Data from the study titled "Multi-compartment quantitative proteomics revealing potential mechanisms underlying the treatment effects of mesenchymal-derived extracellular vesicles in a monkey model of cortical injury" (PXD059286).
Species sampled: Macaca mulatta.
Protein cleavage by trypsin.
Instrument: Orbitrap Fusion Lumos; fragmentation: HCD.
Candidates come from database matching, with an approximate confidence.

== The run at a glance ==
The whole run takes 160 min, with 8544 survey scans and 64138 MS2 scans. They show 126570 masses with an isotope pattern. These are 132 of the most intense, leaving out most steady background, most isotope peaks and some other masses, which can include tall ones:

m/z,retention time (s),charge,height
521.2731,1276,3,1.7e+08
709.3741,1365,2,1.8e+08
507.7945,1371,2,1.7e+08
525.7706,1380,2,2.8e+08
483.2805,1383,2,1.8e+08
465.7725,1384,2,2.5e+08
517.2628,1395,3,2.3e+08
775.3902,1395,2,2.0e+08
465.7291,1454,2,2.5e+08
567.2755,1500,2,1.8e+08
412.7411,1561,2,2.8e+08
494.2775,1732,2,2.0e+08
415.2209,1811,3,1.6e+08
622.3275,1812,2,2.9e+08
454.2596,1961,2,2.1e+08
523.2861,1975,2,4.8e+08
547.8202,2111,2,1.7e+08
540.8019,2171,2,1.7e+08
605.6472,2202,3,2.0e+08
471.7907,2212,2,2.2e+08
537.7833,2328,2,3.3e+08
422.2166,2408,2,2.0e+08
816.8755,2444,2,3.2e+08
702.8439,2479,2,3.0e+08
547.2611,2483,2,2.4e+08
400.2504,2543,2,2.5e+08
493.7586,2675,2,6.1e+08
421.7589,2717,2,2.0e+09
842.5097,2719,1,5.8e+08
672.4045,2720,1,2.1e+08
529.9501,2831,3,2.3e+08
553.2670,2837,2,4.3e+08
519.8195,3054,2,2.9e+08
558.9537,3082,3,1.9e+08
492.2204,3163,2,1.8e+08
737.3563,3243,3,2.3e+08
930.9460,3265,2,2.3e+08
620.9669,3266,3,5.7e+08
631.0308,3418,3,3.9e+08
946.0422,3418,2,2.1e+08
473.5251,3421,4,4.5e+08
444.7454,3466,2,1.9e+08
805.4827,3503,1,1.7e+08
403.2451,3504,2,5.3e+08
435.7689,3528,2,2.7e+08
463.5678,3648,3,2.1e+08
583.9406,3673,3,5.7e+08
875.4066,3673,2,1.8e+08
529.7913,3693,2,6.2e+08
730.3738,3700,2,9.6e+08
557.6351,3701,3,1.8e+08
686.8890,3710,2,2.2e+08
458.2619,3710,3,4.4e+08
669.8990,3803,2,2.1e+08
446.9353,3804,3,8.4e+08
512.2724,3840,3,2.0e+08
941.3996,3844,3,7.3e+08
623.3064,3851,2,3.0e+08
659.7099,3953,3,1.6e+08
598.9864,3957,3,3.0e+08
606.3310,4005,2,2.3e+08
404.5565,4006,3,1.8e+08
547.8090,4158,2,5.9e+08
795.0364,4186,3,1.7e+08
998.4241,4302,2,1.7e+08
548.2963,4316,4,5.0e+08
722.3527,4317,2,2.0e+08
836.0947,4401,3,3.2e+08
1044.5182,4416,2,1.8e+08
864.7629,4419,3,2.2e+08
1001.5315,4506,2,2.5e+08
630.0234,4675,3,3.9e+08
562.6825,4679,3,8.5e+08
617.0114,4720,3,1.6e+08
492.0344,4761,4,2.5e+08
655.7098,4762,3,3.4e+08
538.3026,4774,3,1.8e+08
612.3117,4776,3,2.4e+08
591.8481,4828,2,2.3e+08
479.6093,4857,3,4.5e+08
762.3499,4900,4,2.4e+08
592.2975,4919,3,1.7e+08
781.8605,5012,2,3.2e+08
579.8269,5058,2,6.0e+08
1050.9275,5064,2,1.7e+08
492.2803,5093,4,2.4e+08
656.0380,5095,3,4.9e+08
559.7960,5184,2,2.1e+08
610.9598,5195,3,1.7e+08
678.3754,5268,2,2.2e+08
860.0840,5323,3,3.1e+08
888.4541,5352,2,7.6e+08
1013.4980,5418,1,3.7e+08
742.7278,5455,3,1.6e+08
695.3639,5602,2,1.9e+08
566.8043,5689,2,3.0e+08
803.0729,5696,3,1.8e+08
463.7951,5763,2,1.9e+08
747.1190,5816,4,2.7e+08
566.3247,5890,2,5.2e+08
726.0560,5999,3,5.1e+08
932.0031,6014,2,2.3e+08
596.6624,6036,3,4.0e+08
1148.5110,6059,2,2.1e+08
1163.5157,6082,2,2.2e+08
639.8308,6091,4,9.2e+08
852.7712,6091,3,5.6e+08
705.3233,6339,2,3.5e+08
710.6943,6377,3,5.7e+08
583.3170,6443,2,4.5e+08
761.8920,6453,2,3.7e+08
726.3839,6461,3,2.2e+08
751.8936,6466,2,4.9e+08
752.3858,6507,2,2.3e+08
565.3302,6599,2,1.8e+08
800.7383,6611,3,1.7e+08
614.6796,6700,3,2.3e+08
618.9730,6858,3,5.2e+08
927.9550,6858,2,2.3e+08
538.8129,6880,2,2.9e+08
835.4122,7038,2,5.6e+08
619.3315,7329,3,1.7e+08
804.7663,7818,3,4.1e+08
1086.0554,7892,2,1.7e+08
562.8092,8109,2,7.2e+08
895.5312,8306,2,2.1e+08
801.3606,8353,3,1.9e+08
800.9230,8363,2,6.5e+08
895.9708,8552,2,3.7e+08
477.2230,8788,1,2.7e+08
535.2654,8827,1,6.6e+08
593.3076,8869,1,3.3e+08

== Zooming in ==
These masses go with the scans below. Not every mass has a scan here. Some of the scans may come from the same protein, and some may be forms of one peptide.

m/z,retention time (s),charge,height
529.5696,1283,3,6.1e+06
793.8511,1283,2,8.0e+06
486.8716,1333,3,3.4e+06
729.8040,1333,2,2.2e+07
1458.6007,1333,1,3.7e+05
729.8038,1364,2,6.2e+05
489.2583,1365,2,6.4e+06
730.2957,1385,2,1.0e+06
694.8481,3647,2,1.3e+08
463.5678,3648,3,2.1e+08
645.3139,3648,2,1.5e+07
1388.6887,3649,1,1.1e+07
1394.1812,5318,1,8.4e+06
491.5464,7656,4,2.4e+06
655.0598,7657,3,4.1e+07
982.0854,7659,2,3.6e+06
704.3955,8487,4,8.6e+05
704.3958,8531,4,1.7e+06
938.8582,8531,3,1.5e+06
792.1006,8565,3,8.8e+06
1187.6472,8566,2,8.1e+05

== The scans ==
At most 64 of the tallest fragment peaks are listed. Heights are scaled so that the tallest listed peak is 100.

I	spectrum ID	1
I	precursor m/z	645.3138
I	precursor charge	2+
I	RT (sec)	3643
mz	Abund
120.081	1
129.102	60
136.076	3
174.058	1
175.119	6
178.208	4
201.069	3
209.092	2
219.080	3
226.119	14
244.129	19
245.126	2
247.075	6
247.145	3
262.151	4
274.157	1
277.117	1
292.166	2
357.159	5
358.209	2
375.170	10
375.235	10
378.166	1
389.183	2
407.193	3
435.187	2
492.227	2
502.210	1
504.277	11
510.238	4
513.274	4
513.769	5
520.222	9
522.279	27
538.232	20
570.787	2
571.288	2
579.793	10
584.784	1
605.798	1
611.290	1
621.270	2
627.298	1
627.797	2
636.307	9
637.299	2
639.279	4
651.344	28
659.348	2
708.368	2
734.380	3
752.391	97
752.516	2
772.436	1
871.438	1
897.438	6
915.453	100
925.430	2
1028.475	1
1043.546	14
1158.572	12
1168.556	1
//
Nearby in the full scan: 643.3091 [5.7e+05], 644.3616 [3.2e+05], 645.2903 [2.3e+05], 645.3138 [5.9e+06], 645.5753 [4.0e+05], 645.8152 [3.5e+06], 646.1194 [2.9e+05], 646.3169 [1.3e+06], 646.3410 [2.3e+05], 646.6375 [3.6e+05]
Matched peaks: 175.119 = y1 | 262.151 = y2 | 375.235 = y3 | 504.277 = y4 | 651.344 = y5 | 752.391 = y6 | 915.453 = y7 | 1043.546 = y8 | 522.279 = y8²⁺ | 1158.572 = y9 | 579.793 = y9²⁺ | 247.075 = b2 | 375.170 = b3 | 538.232 = b4 | 639.279 = b5 | 1028.475 = b8 | 245.126 = y2-NH3 | 358.209 = y3-NH3 | 734.380 = y6-H2O | 897.438 = y7-H2O | 513.274 = y8-H2O²⁺ | 513.769 = y8-NH3²⁺ | 570.787 = y9-H2O²⁺ | 357.159 = b3-H2O | 520.222 = b4-H2O | 621.270 = b5-H2O | 219.080 = a2 | 510.238 = a4 | 611.290 = a5 | 636.307 = precursor-H2O²⁺ | 244.129 = int DK | 277.117 = int FE | 292.166 = int KY | 378.166 = int TFE | 407.193 = int DKY | 120.081 = F immonium | 136.076 = Y immonium | 571.288 = y9-H2O²⁺ iso1
Peptide call: MDKYTFELSR (high, 99%)

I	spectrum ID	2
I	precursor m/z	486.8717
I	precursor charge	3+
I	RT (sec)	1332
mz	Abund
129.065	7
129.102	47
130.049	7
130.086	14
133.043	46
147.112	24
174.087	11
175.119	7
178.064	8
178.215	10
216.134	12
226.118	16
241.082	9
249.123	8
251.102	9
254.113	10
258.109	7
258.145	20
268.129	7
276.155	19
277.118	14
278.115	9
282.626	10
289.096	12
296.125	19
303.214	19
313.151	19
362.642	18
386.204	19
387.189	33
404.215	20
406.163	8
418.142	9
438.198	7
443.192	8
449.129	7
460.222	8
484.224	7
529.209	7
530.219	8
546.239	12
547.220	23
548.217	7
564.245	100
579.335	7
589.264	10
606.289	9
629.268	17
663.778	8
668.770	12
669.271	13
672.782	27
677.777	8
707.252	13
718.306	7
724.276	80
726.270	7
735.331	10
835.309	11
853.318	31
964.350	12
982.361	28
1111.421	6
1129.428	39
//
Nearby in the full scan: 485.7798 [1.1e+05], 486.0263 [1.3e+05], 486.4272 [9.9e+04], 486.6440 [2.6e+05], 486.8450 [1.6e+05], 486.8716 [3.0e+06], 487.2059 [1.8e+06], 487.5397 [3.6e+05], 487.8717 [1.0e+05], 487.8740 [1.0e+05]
Matched peaks: 147.112 = y1 | 276.155 = y2 | 404.215 = y3 | 564.245 = y4 | 282.626 = y4²⁺ | 724.276 = y5 | 362.642 = y5²⁺ | 853.318 = y6 | 982.361 = y7 | 1129.428 = y8 | 629.268 = y9²⁺ | 672.782 = y10²⁺ | 606.289 = b5 | 735.331 = b6 | 129.102 = y1-H2O | 130.086 = y1-NH3 | 258.145 = y2-H2O | 386.204 = y3-H2O | 387.189 = y3-NH3 | 546.239 = y4-H2O | 547.220 = y4-NH3 | 707.252 = y5-NH3 | 835.309 = y6-H2O | 964.350 = y7-H2O | 1111.421 = y8-H2O | 663.778 = y10-H2O²⁺ | 313.151 = b3-NH3 | 460.222 = b4-NH3 | 589.264 = b5-NH3 | 718.306 = b6-NH3 | 174.087 = a2 | 216.134 = int SK | 249.123 = int FE-CO | 258.109 = int QE | 277.118 = int FE | 289.096 = int C[Carbamidomethyl]Q | 406.163 = int FEE | 418.142 = int C[Carbamidomethyl]QE | 449.129 = int C[Carbamidomethyl]C[Carbamidomethyl]Q | 133.043 = C(cam) immonium
Peptide call: NSKFEEC[Carbamidomethyl]C[Carbamidomethyl]QEK (high, 99%)

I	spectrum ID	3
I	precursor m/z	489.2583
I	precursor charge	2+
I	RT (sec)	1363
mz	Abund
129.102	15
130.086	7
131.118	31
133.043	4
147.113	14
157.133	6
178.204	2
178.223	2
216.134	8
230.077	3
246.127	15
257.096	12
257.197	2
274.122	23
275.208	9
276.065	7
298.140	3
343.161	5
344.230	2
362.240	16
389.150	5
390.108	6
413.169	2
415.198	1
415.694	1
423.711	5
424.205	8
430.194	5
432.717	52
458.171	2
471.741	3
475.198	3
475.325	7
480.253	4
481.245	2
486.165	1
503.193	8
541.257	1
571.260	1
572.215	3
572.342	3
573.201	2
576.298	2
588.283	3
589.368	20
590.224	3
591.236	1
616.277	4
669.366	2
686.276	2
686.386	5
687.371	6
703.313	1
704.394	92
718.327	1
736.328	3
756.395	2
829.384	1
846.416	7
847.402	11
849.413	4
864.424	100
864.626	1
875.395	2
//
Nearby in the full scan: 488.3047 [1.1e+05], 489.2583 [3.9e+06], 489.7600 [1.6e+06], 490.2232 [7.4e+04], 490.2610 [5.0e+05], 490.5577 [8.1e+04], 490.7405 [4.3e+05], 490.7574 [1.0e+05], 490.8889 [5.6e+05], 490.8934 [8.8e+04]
Matched peaks: 147.113 = y1 | 275.208 = y2 | 362.240 = y3 | 475.325 = y4 | 589.368 = y5 | 704.394 = y6 | 864.424 = y7 | 432.717 = y7²⁺ | 274.122 = b2 | 389.150 = b3 | 503.193 = b4 | 616.277 = b5 | 703.313 = b6 | 129.102 = y1-H2O | 130.086 = y1-NH3 | 257.197 = y2-H2O | 344.230 = y3-H2O | 572.342 = y5-NH3 | 686.386 = y6-H2O | 687.371 = y6-NH3 | 846.416 = y7-H2O | 847.402 = y7-NH3 | 423.711 = y7-H2O²⁺ | 424.205 = y7-NH3²⁺ | 486.165 = b4-NH3 | 686.276 = b6-NH3 | 246.127 = a2 | 475.198 = a4 | 588.283 = a5 | 480.253 = precursor-H2O²⁺ | 216.134 = int SK | 230.077 = int DN | 276.065 = int C[Carbamidomethyl]D | 343.161 = int DNL | 390.108 = int C[Carbamidomethyl]DN | 430.194 = int DNLS | 133.043 = C(cam) immonium
Peptide call: LC[Carbamidomethyl]DNLSKK (high, 99%)

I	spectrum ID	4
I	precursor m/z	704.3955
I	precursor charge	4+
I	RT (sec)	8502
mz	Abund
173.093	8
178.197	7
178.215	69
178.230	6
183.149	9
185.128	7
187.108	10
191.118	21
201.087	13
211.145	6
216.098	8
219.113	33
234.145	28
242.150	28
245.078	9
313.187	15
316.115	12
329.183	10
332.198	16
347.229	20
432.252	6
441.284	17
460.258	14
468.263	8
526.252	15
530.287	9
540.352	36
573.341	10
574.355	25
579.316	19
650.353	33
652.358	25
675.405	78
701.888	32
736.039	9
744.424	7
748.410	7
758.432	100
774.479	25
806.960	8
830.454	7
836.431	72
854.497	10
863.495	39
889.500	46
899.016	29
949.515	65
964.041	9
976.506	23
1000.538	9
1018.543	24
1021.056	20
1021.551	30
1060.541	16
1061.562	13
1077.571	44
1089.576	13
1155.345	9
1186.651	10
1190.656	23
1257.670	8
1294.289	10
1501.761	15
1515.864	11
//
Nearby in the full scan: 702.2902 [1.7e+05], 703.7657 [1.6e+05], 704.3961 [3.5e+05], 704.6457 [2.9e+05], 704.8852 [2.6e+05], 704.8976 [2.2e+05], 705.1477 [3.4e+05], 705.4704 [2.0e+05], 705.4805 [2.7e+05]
Matched peaks: 234.145 = y2 | 347.229 = y3 | 574.355 = y5 | 675.405 = y6 | 774.479 = y7 | 889.500 = y8 | 1018.543 = y9 | 1089.576 = y10 | 650.353 = y12²⁺ | 185.128 = b2 | 313.187 = b3 | 441.284 = b4 | 540.352 = b5 | 652.358 = b12²⁺ | 701.888 = b13²⁺ | 468.263 = b13³⁺ | 1515.864 = b14 | 758.432 = b14²⁺ | 806.960 = b15²⁺ | 863.495 = b16²⁺ | 899.016 = b17²⁺ | 1021.056 = b19²⁺ | 1000.538 = y9-H2O | 854.497 = b16-H2O²⁺ | 173.093 = int TA | 183.149 = int LP-CO | 201.087 = int AE | 211.145 = int LP | 216.098 = int TN | 245.078 = int ED | 316.115 = int AED | 329.183 = int TNI | 526.252 = int PLAED | 1021.551 = b19²⁺ iso1
Peptide call: LAQKVPTADLEHVLPLAEDVTNILSK (high, 99%)
Probable second peptide in the scan: AFIQLWAFDAVK, 2+, precursor 704.88. Ions: 219.113 = b2 | 332.198 = b3 | 460.258 = b4 | 573.341 = b5 | 579.316 = y5 | 830.454 = b7 | 836.431 = y7 | 949.515 = y8 | 1077.571 = y9 | 1190.656 = y10

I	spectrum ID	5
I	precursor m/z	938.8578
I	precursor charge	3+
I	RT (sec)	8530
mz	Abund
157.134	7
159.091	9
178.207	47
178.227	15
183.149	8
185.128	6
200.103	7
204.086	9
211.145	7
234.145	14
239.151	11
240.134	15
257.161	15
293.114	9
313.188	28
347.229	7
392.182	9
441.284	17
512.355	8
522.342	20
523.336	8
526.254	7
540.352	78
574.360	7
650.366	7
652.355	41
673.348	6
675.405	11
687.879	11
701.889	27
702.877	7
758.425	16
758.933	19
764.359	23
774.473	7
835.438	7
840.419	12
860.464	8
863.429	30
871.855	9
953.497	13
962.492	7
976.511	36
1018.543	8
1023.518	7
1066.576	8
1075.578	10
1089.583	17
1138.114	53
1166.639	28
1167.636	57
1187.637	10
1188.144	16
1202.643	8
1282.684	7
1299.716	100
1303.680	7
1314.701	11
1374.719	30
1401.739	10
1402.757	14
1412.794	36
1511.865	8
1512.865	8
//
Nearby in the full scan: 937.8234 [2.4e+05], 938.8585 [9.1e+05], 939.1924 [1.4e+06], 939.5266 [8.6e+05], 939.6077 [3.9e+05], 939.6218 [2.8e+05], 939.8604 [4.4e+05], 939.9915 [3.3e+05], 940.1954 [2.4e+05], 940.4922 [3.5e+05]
The same neutral mass as scan 4, at another charge and at about the same time. The peaks in common include that scan's y2, y3, y5, y6, y7, y9, y10 and y12²⁺.
Matched peaks: 234.145 = y2 | 347.229 = y3 | 574.360 = y5 | 675.405 = y6 | 774.473 = y7 | 1018.543 = y9 | 1089.583 = y10 | 1202.643 = y11 | 1299.716 = y12 | 650.366 = y12²⁺ | 1412.794 = y13 | 1511.865 = y14 | 1138.114 = y21²⁺ | 1187.637 = y22²⁺ | 185.128 = b2 | 313.188 = b3 | 441.284 = b4 | 540.352 = b5 | 1166.639 = b11 | 1303.680 = b12 | 652.355 = b12²⁺ | 1402.757 = b13 | 701.889 = b13²⁺ | 758.425 = b14²⁺ | 1282.684 = y12-NH3 | 522.342 = b5-H2O | 157.134 = a2 | 512.355 = a5 | 183.149 = int LP-CO | 200.103 = int AQ | 211.145 = int LP | 257.161 = int QK | 526.254 = int PLAED | 758.933 = b14²⁺ iso1 | 1188.144 = y22²⁺ iso1 | 1512.865 = y14 iso1
Peptide call: LAQKVPTADLEHVLPLAEDVTNILSK (high, 99%)

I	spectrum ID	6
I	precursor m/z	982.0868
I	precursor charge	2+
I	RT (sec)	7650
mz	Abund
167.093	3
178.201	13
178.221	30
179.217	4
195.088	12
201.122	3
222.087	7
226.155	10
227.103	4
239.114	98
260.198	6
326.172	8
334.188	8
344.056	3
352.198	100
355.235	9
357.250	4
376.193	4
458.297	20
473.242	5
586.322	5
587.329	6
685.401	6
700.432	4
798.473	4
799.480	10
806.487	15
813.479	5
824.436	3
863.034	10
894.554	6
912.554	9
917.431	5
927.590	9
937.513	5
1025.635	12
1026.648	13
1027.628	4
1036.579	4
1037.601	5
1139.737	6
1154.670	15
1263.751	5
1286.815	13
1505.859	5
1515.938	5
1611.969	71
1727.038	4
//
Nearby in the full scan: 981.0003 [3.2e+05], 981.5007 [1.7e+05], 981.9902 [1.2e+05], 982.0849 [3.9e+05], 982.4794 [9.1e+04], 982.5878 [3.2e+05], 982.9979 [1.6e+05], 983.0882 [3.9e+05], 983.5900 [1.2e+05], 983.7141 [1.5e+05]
Matched peaks: 260.198 = y2 | 458.297 = y4 | 587.329 = y5 | 700.432 = y6 | 799.480 = y7 | 927.590 = y8 | 1026.648 = y9 | 1139.737 = y10 | 1286.815 = y11 | 1611.969 = y14 | 806.487 = y14²⁺ | 863.034 = y15²⁺ | 239.114 = b2 | 352.198 = b3 | 824.436 = b7 | 937.513 = b8 | 1036.579 = b9 | 1263.751 = b11 | 1505.859 = b13 | 334.188 = b3-H2O | 227.103 = int PE | 326.172 = int PEV | 473.242 = int PEVF | 586.322 = int PEVFL
Peptide call: THLPEVFLVKVLEPTLK (high, 98%)

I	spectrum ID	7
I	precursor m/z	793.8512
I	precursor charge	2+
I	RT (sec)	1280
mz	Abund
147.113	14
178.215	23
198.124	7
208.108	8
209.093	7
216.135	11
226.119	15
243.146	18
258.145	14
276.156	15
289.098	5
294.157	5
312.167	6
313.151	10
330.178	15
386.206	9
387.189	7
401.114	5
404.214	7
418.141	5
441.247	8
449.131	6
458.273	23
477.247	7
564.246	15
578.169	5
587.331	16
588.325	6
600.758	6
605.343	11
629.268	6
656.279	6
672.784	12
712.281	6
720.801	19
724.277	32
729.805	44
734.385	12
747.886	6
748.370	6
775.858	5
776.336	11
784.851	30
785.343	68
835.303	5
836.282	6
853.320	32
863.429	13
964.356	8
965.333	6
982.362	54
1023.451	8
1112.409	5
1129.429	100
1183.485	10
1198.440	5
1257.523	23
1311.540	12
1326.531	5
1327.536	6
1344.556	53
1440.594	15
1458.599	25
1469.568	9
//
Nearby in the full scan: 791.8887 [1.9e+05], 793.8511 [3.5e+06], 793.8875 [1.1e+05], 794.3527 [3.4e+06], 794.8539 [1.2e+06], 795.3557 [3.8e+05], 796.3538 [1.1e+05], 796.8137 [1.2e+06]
Compared with scan 2, the neutral mass is about 128.09 Da heavier. Recurring here: that scan's y3, y4, y5, y6, y7, y8, y9²⁺ and y10²⁺. Moved by the same mass: that scan's b5 to 734.385 (b6 here), b6 to 863.429 (b7 here).
Matched peaks: 147.113 = y1 | 276.156 = y2 | 404.214 = y3 | 564.246 = y4 | 724.277 = y5 | 853.320 = y6 | 982.362 = y7 | 1129.429 = y8 | 1257.523 = y9 | 629.268 = y9²⁺ | 1344.556 = y10 | 672.784 = y10²⁺ | 1458.599 = y11 | 729.805 = y11²⁺ | 243.146 = b2 | 330.178 = b3 | 458.273 = b4 | 605.343 = b5 | 734.385 = b6 | 863.429 = b7 | 1023.451 = b8 | 1183.485 = b9 | 1311.540 = b10 | 656.279 = b10²⁺ | 1440.594 = b11 | 720.801 = b11²⁺ | 258.145 = y2-H2O | 386.206 = y3-H2O | 387.189 = y3-NH3 | 835.303 = y6-H2O | 964.356 = y7-H2O | 965.333 = y7-NH3 | 1112.409 = y8-NH3 | 1327.536 = y10-NH3 | 226.119 = b2-NH3 | 312.167 = b3-H2O | 313.151 = b3-NH3 | 441.247 = b4-NH3 | 587.331 = b5-H2O | 712.281 = b11-NH3²⁺ | 784.851 = precursor-H2O²⁺ | 785.343 = precursor-NH3²⁺ | 198.124 = int SK-H2O | 216.135 = int SK | 289.098 = int C[Carbamidomethyl]Q | 418.141 = int C[Carbamidomethyl]QE | 449.131 = int C[Carbamidomethyl]C[Carbamidomethyl]Q | 477.247 = int NSKF | 578.169 = int EC[Carbamidomethyl]C[Carbamidomethyl]Q
Peptide call: KNSKFEEC[Carbamidomethyl]C[Carbamidomethyl]QEK (high, 99%)

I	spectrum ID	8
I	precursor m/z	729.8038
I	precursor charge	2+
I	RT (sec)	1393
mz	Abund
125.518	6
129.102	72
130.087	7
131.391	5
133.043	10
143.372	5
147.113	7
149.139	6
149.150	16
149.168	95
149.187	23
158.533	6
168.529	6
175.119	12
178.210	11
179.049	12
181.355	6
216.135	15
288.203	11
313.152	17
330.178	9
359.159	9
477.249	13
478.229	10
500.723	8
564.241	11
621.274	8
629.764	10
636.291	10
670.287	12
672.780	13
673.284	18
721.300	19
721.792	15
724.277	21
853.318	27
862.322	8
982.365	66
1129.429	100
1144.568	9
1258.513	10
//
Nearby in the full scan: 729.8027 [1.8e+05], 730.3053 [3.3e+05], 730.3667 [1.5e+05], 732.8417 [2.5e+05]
Same neutral mass as scan 2, in a different charge state. Recurring here: that scan's y1, y4, y5, y6, y7, y8 and y10²⁺.
Matched peaks: 147.113 = y1 | 564.241 = y4 | 724.277 = y5 | 853.318 = y6 | 982.365 = y7 | 1129.429 = y8 | 672.780 = y10²⁺ | 330.178 = b3 | 477.249 = b4 | 129.102 = y1-H2O | 130.087 = y1-NH3 | 313.152 = b3-NH3 | 359.159 = b6-H2O²⁺ | 721.300 = precursor-NH3²⁺ | 216.135 = int SK | 133.043 = C(cam) immonium | 673.284 = y10²⁺ iso1
Peptide call: NSKFEEC[Carbamidomethyl]C[Carbamidomethyl]QEK (high, 99%)

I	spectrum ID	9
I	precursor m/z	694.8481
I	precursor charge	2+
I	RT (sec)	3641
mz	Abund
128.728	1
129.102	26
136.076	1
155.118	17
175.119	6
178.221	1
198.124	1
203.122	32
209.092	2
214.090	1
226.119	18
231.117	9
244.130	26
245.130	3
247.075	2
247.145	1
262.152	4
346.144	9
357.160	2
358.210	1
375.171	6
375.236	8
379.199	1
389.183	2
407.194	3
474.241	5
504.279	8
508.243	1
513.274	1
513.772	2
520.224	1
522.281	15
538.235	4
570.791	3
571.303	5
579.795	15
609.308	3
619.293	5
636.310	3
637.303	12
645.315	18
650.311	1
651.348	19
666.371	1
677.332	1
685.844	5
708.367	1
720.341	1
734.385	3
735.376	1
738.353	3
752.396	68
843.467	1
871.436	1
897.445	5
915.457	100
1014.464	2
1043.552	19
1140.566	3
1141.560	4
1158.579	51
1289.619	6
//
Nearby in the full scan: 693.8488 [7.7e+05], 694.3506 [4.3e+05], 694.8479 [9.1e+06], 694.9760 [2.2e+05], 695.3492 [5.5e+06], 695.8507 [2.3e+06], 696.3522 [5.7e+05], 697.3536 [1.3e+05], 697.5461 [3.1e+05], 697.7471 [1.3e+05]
Compared with scan 1, this peptide measures about 99.07 Da heavier. The two peak together, so the shorter may have broken off the longer in the ion source. Recurring here: that scan's y4, y5, y6, y7, y8, y8²⁺, y9 and y9²⁺. Shifted by that mass: that scan's b2 to 346.144 (b3 here), b3 to 474.241 (b4 here), b4 to 637.303 (b5 here), b5 to 738.353 (b6 here).
Matched peaks: 175.119 = y1 | 262.152 = y2 | 375.236 = y3 | 504.279 = y4 | 651.348 = y5 | 752.396 = y6 | 915.457 = y7 | 1043.552 = y8 | 522.281 = y8²⁺ | 1158.579 = y9 | 579.795 = y9²⁺ | 1289.619 = y10 | 645.315 = y10²⁺ | 231.117 = b2 | 346.144 = b3 | 474.241 = b4 | 637.303 = b5 | 738.353 = b6 | 1014.464 = b8 | 358.210 = y3-NH3 | 734.385 = y6-H2O | 735.376 = y6-NH3 | 897.445 = y7-H2O | 513.274 = y8-H2O²⁺ | 513.772 = y8-NH3²⁺ | 1140.566 = y9-H2O | 1141.560 = y9-NH3 | 570.791 = y9-H2O²⁺ | 636.310 = y10-H2O²⁺ | 619.293 = b5-H2O | 720.341 = b6-H2O | 203.122 = a2 | 609.308 = a5 | 685.844 = precursor-H2O²⁺ | 244.130 = int DK | 247.075 = int MD | 375.171 = int MDK | 407.194 = int DKY | 508.243 = int DKYT | 538.235 = int MDKY | 136.076 = Y immonium
Peptide call: VMDKYTFELSR (high, 99%)

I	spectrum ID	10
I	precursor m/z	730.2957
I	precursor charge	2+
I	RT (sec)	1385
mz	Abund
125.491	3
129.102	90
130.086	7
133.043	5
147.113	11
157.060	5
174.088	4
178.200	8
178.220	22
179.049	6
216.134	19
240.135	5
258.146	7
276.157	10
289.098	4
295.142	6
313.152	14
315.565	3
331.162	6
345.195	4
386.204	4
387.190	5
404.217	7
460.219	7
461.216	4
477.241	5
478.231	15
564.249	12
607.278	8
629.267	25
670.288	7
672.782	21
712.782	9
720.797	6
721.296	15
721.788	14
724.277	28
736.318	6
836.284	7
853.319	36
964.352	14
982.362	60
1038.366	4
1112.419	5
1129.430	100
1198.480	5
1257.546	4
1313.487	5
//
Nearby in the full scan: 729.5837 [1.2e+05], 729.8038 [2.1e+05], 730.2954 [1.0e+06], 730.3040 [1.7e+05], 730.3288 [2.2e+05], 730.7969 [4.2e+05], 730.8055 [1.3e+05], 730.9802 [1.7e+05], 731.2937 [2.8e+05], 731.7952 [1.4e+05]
Against scan 2, this peptide measures about 0.98 Da heavier. Recurring here: scan 2's y3, y4, y5, y6, y7, y8, y9²⁺ and y10²⁺. Moved by the same mass: that scan's b5 to 607.278, b6 to 736.318.
Matched peaks: 147.113 = y1 | 276.157 = y2 | 404.217 = y3 | 564.249 = y4 | 724.277 = y5 | 853.319 = y6 | 982.362 = y7 | 1129.430 = y8 | 629.267 = y9²⁺ | 672.782 = y10²⁺ | 331.162 = b3 | 478.231 = b4 | 607.278 = b5 | 736.318 = b6 | 1313.487 = b10 | 129.102 = y1-H2O | 130.086 = y1-NH3 | 258.146 = y2-H2O | 386.204 = y3-H2O | 387.190 = y3-NH3 | 836.284 = y6-NH3 | 964.352 = y7-H2O | 313.152 = b3-H2O | 460.219 = b4-H2O | 1038.366 = b8-H2O | 721.296 = precursor-H2O²⁺ | 721.788 = precursor-NH3²⁺ | 216.134 = int SK | 289.098 = int C[Carbamidomethyl]Q | 133.043 = C(cam) immonium
Peptide call: N[Deamidated]SKFEEC[Carbamidomethyl]C[Carbamidomethyl]QEK (high, 99%)

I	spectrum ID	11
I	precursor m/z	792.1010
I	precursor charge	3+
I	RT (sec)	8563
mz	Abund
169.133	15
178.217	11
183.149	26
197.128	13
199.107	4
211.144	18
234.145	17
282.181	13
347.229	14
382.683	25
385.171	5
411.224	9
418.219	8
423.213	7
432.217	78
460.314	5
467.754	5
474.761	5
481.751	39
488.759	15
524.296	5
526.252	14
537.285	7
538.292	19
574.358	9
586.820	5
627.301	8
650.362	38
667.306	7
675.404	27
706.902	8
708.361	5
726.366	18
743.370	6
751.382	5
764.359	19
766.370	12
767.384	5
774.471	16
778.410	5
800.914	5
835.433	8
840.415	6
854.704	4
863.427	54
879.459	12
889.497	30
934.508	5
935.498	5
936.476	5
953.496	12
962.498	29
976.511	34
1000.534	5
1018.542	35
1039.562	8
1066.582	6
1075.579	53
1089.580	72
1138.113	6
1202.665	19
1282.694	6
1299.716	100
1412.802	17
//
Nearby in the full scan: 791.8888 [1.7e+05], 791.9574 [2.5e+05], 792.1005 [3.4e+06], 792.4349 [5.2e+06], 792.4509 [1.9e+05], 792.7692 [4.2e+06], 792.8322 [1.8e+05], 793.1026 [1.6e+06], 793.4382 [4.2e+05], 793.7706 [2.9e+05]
Compared with scan 5, the neutral mass is about 440.27 Da lighter. The peaks in common include scan 5's y7, y9, y10, y11, y12, y12²⁺, y13 and y21²⁺. Moved by the same mass, divided by the ion's charge: that scan's b11 to 726.366 (b7 here), b12 to 863.427 (b8 here), b12²⁺ to 432.217 (b8²⁺ here), b13 to 962.498 (b9 here), b13²⁺ to 481.751 (b9²⁺ here).
Matched peaks: 234.145 = y2 | 347.229 = y3 | 460.314 = y4 | 574.358 = y5 | 675.404 = y6 | 774.471 = y7 | 889.497 = y8 | 1018.542 = y9 | 1089.580 = y10 | 1202.665 = y11 | 1299.716 = y12 | 650.362 = y12²⁺ | 1412.802 = y13 | 706.902 = y13²⁺ | 1138.113 = y21²⁺ | 197.128 = b2 | 726.366 = b7 | 863.427 = b8 | 432.217 = b8²⁺ | 962.498 = b9 | 481.751 = b9²⁺ | 1075.579 = b10 | 538.292 = b10²⁺ | 586.820 = b11²⁺ | 800.914 = b15²⁺ | 1000.534 = y9-H2O | 1282.694 = y12-NH3 | 708.361 = b7-H2O | 423.213 = b8-H2O²⁺ | 169.133 = a2 | 835.433 = a8 | 183.149 = int LP-CO | 199.107 = int PT | 211.144 = int LP | 282.181 = int PLA | 385.171 = int PTAD | 411.224 = int PLAE | 526.252 = int PLAED | 627.301 = int PTADLE
Peptide call: VPTADLEHVLPLAEDVTNILSK (high, 99%)

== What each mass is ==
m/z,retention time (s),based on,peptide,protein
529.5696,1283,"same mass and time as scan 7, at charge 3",KNSKFEEC[Carbamidomethyl]C[Carbamidomethyl]QEK,Vitamin D-binding protein (G7MT44)
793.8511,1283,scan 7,KNSKFEEC[Carbamidomethyl]C[Carbamidomethyl]QEK,Vitamin D-binding protein (G7MT44)
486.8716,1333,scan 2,NSKFEEC[Carbamidomethyl]C[Carbamidomethyl]QEK,Vitamin D-binding protein (G7MT44)
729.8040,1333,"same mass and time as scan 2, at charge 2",NSKFEEC[Carbamidomethyl]C[Carbamidomethyl]QEK,Vitamin D-binding protein (G7MT44)
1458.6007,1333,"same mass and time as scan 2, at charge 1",NSKFEEC[Carbamidomethyl]C[Carbamidomethyl]QEK,Vitamin D-binding protein (G7MT44)
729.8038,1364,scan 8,NSKFEEC[Carbamidomethyl]C[Carbamidomethyl]QEK,Vitamin D-binding protein (G7MT44)
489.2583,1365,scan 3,LC[Carbamidomethyl]DNLSKK,Vitamin D-binding protein (G7MT44)
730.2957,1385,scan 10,N[Deamidated]SKFEEC[Carbamidomethyl]C[Carbamidomethyl]QEK,Vitamin D-binding protein (G7MT44)
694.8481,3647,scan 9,VMDKYTFELSR,Vitamin D-binding protein (G7MT44)
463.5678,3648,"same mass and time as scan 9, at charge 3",VMDKYTFELSR,Vitamin D-binding protein (G7MT44)
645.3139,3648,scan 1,MDKYTFELSR,Vitamin D-binding protein (G7MT44)
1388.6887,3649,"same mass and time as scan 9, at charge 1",VMDKYTFELSR,Vitamin D-binding protein (G7MT44)
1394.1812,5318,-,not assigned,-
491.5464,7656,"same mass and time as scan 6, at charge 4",THLPEVFLVKVLEPTLK,Vitamin D-binding protein (G7MT44)
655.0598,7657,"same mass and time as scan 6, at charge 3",THLPEVFLVKVLEPTLK,Vitamin D-binding protein (G7MT44)
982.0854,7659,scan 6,THLPEVFLVKVLEPTLK,Vitamin D-binding protein (G7MT44)
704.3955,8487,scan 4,LAQKVPTADLEHVLPLAEDVTNILSK,Vitamin D-binding protein (G7MT44)
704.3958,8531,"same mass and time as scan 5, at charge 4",LAQKVPTADLEHVLPLAEDVTNILSK,Vitamin D-binding protein (G7MT44)
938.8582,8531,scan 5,LAQKVPTADLEHVLPLAEDVTNILSK,Vitamin D-binding protein (G7MT44)
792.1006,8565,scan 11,VPTADLEHVLPLAEDVTNILSK,Vitamin D-binding protein (G7MT44)
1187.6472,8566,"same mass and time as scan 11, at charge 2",VPTADLEHVLPLAEDVTNILSK,Vitamin D-binding protein (G7MT44)

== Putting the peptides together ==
- Scans 1, 2, 3, 4, 5, 6, 7, 8, 9, 10 and 11: 8 peptides of Vitamin D-binding protein (GC, G7MT44). These scans cover residues 255-280, 301-319, 358-368 and 370-386 of its 490 residues.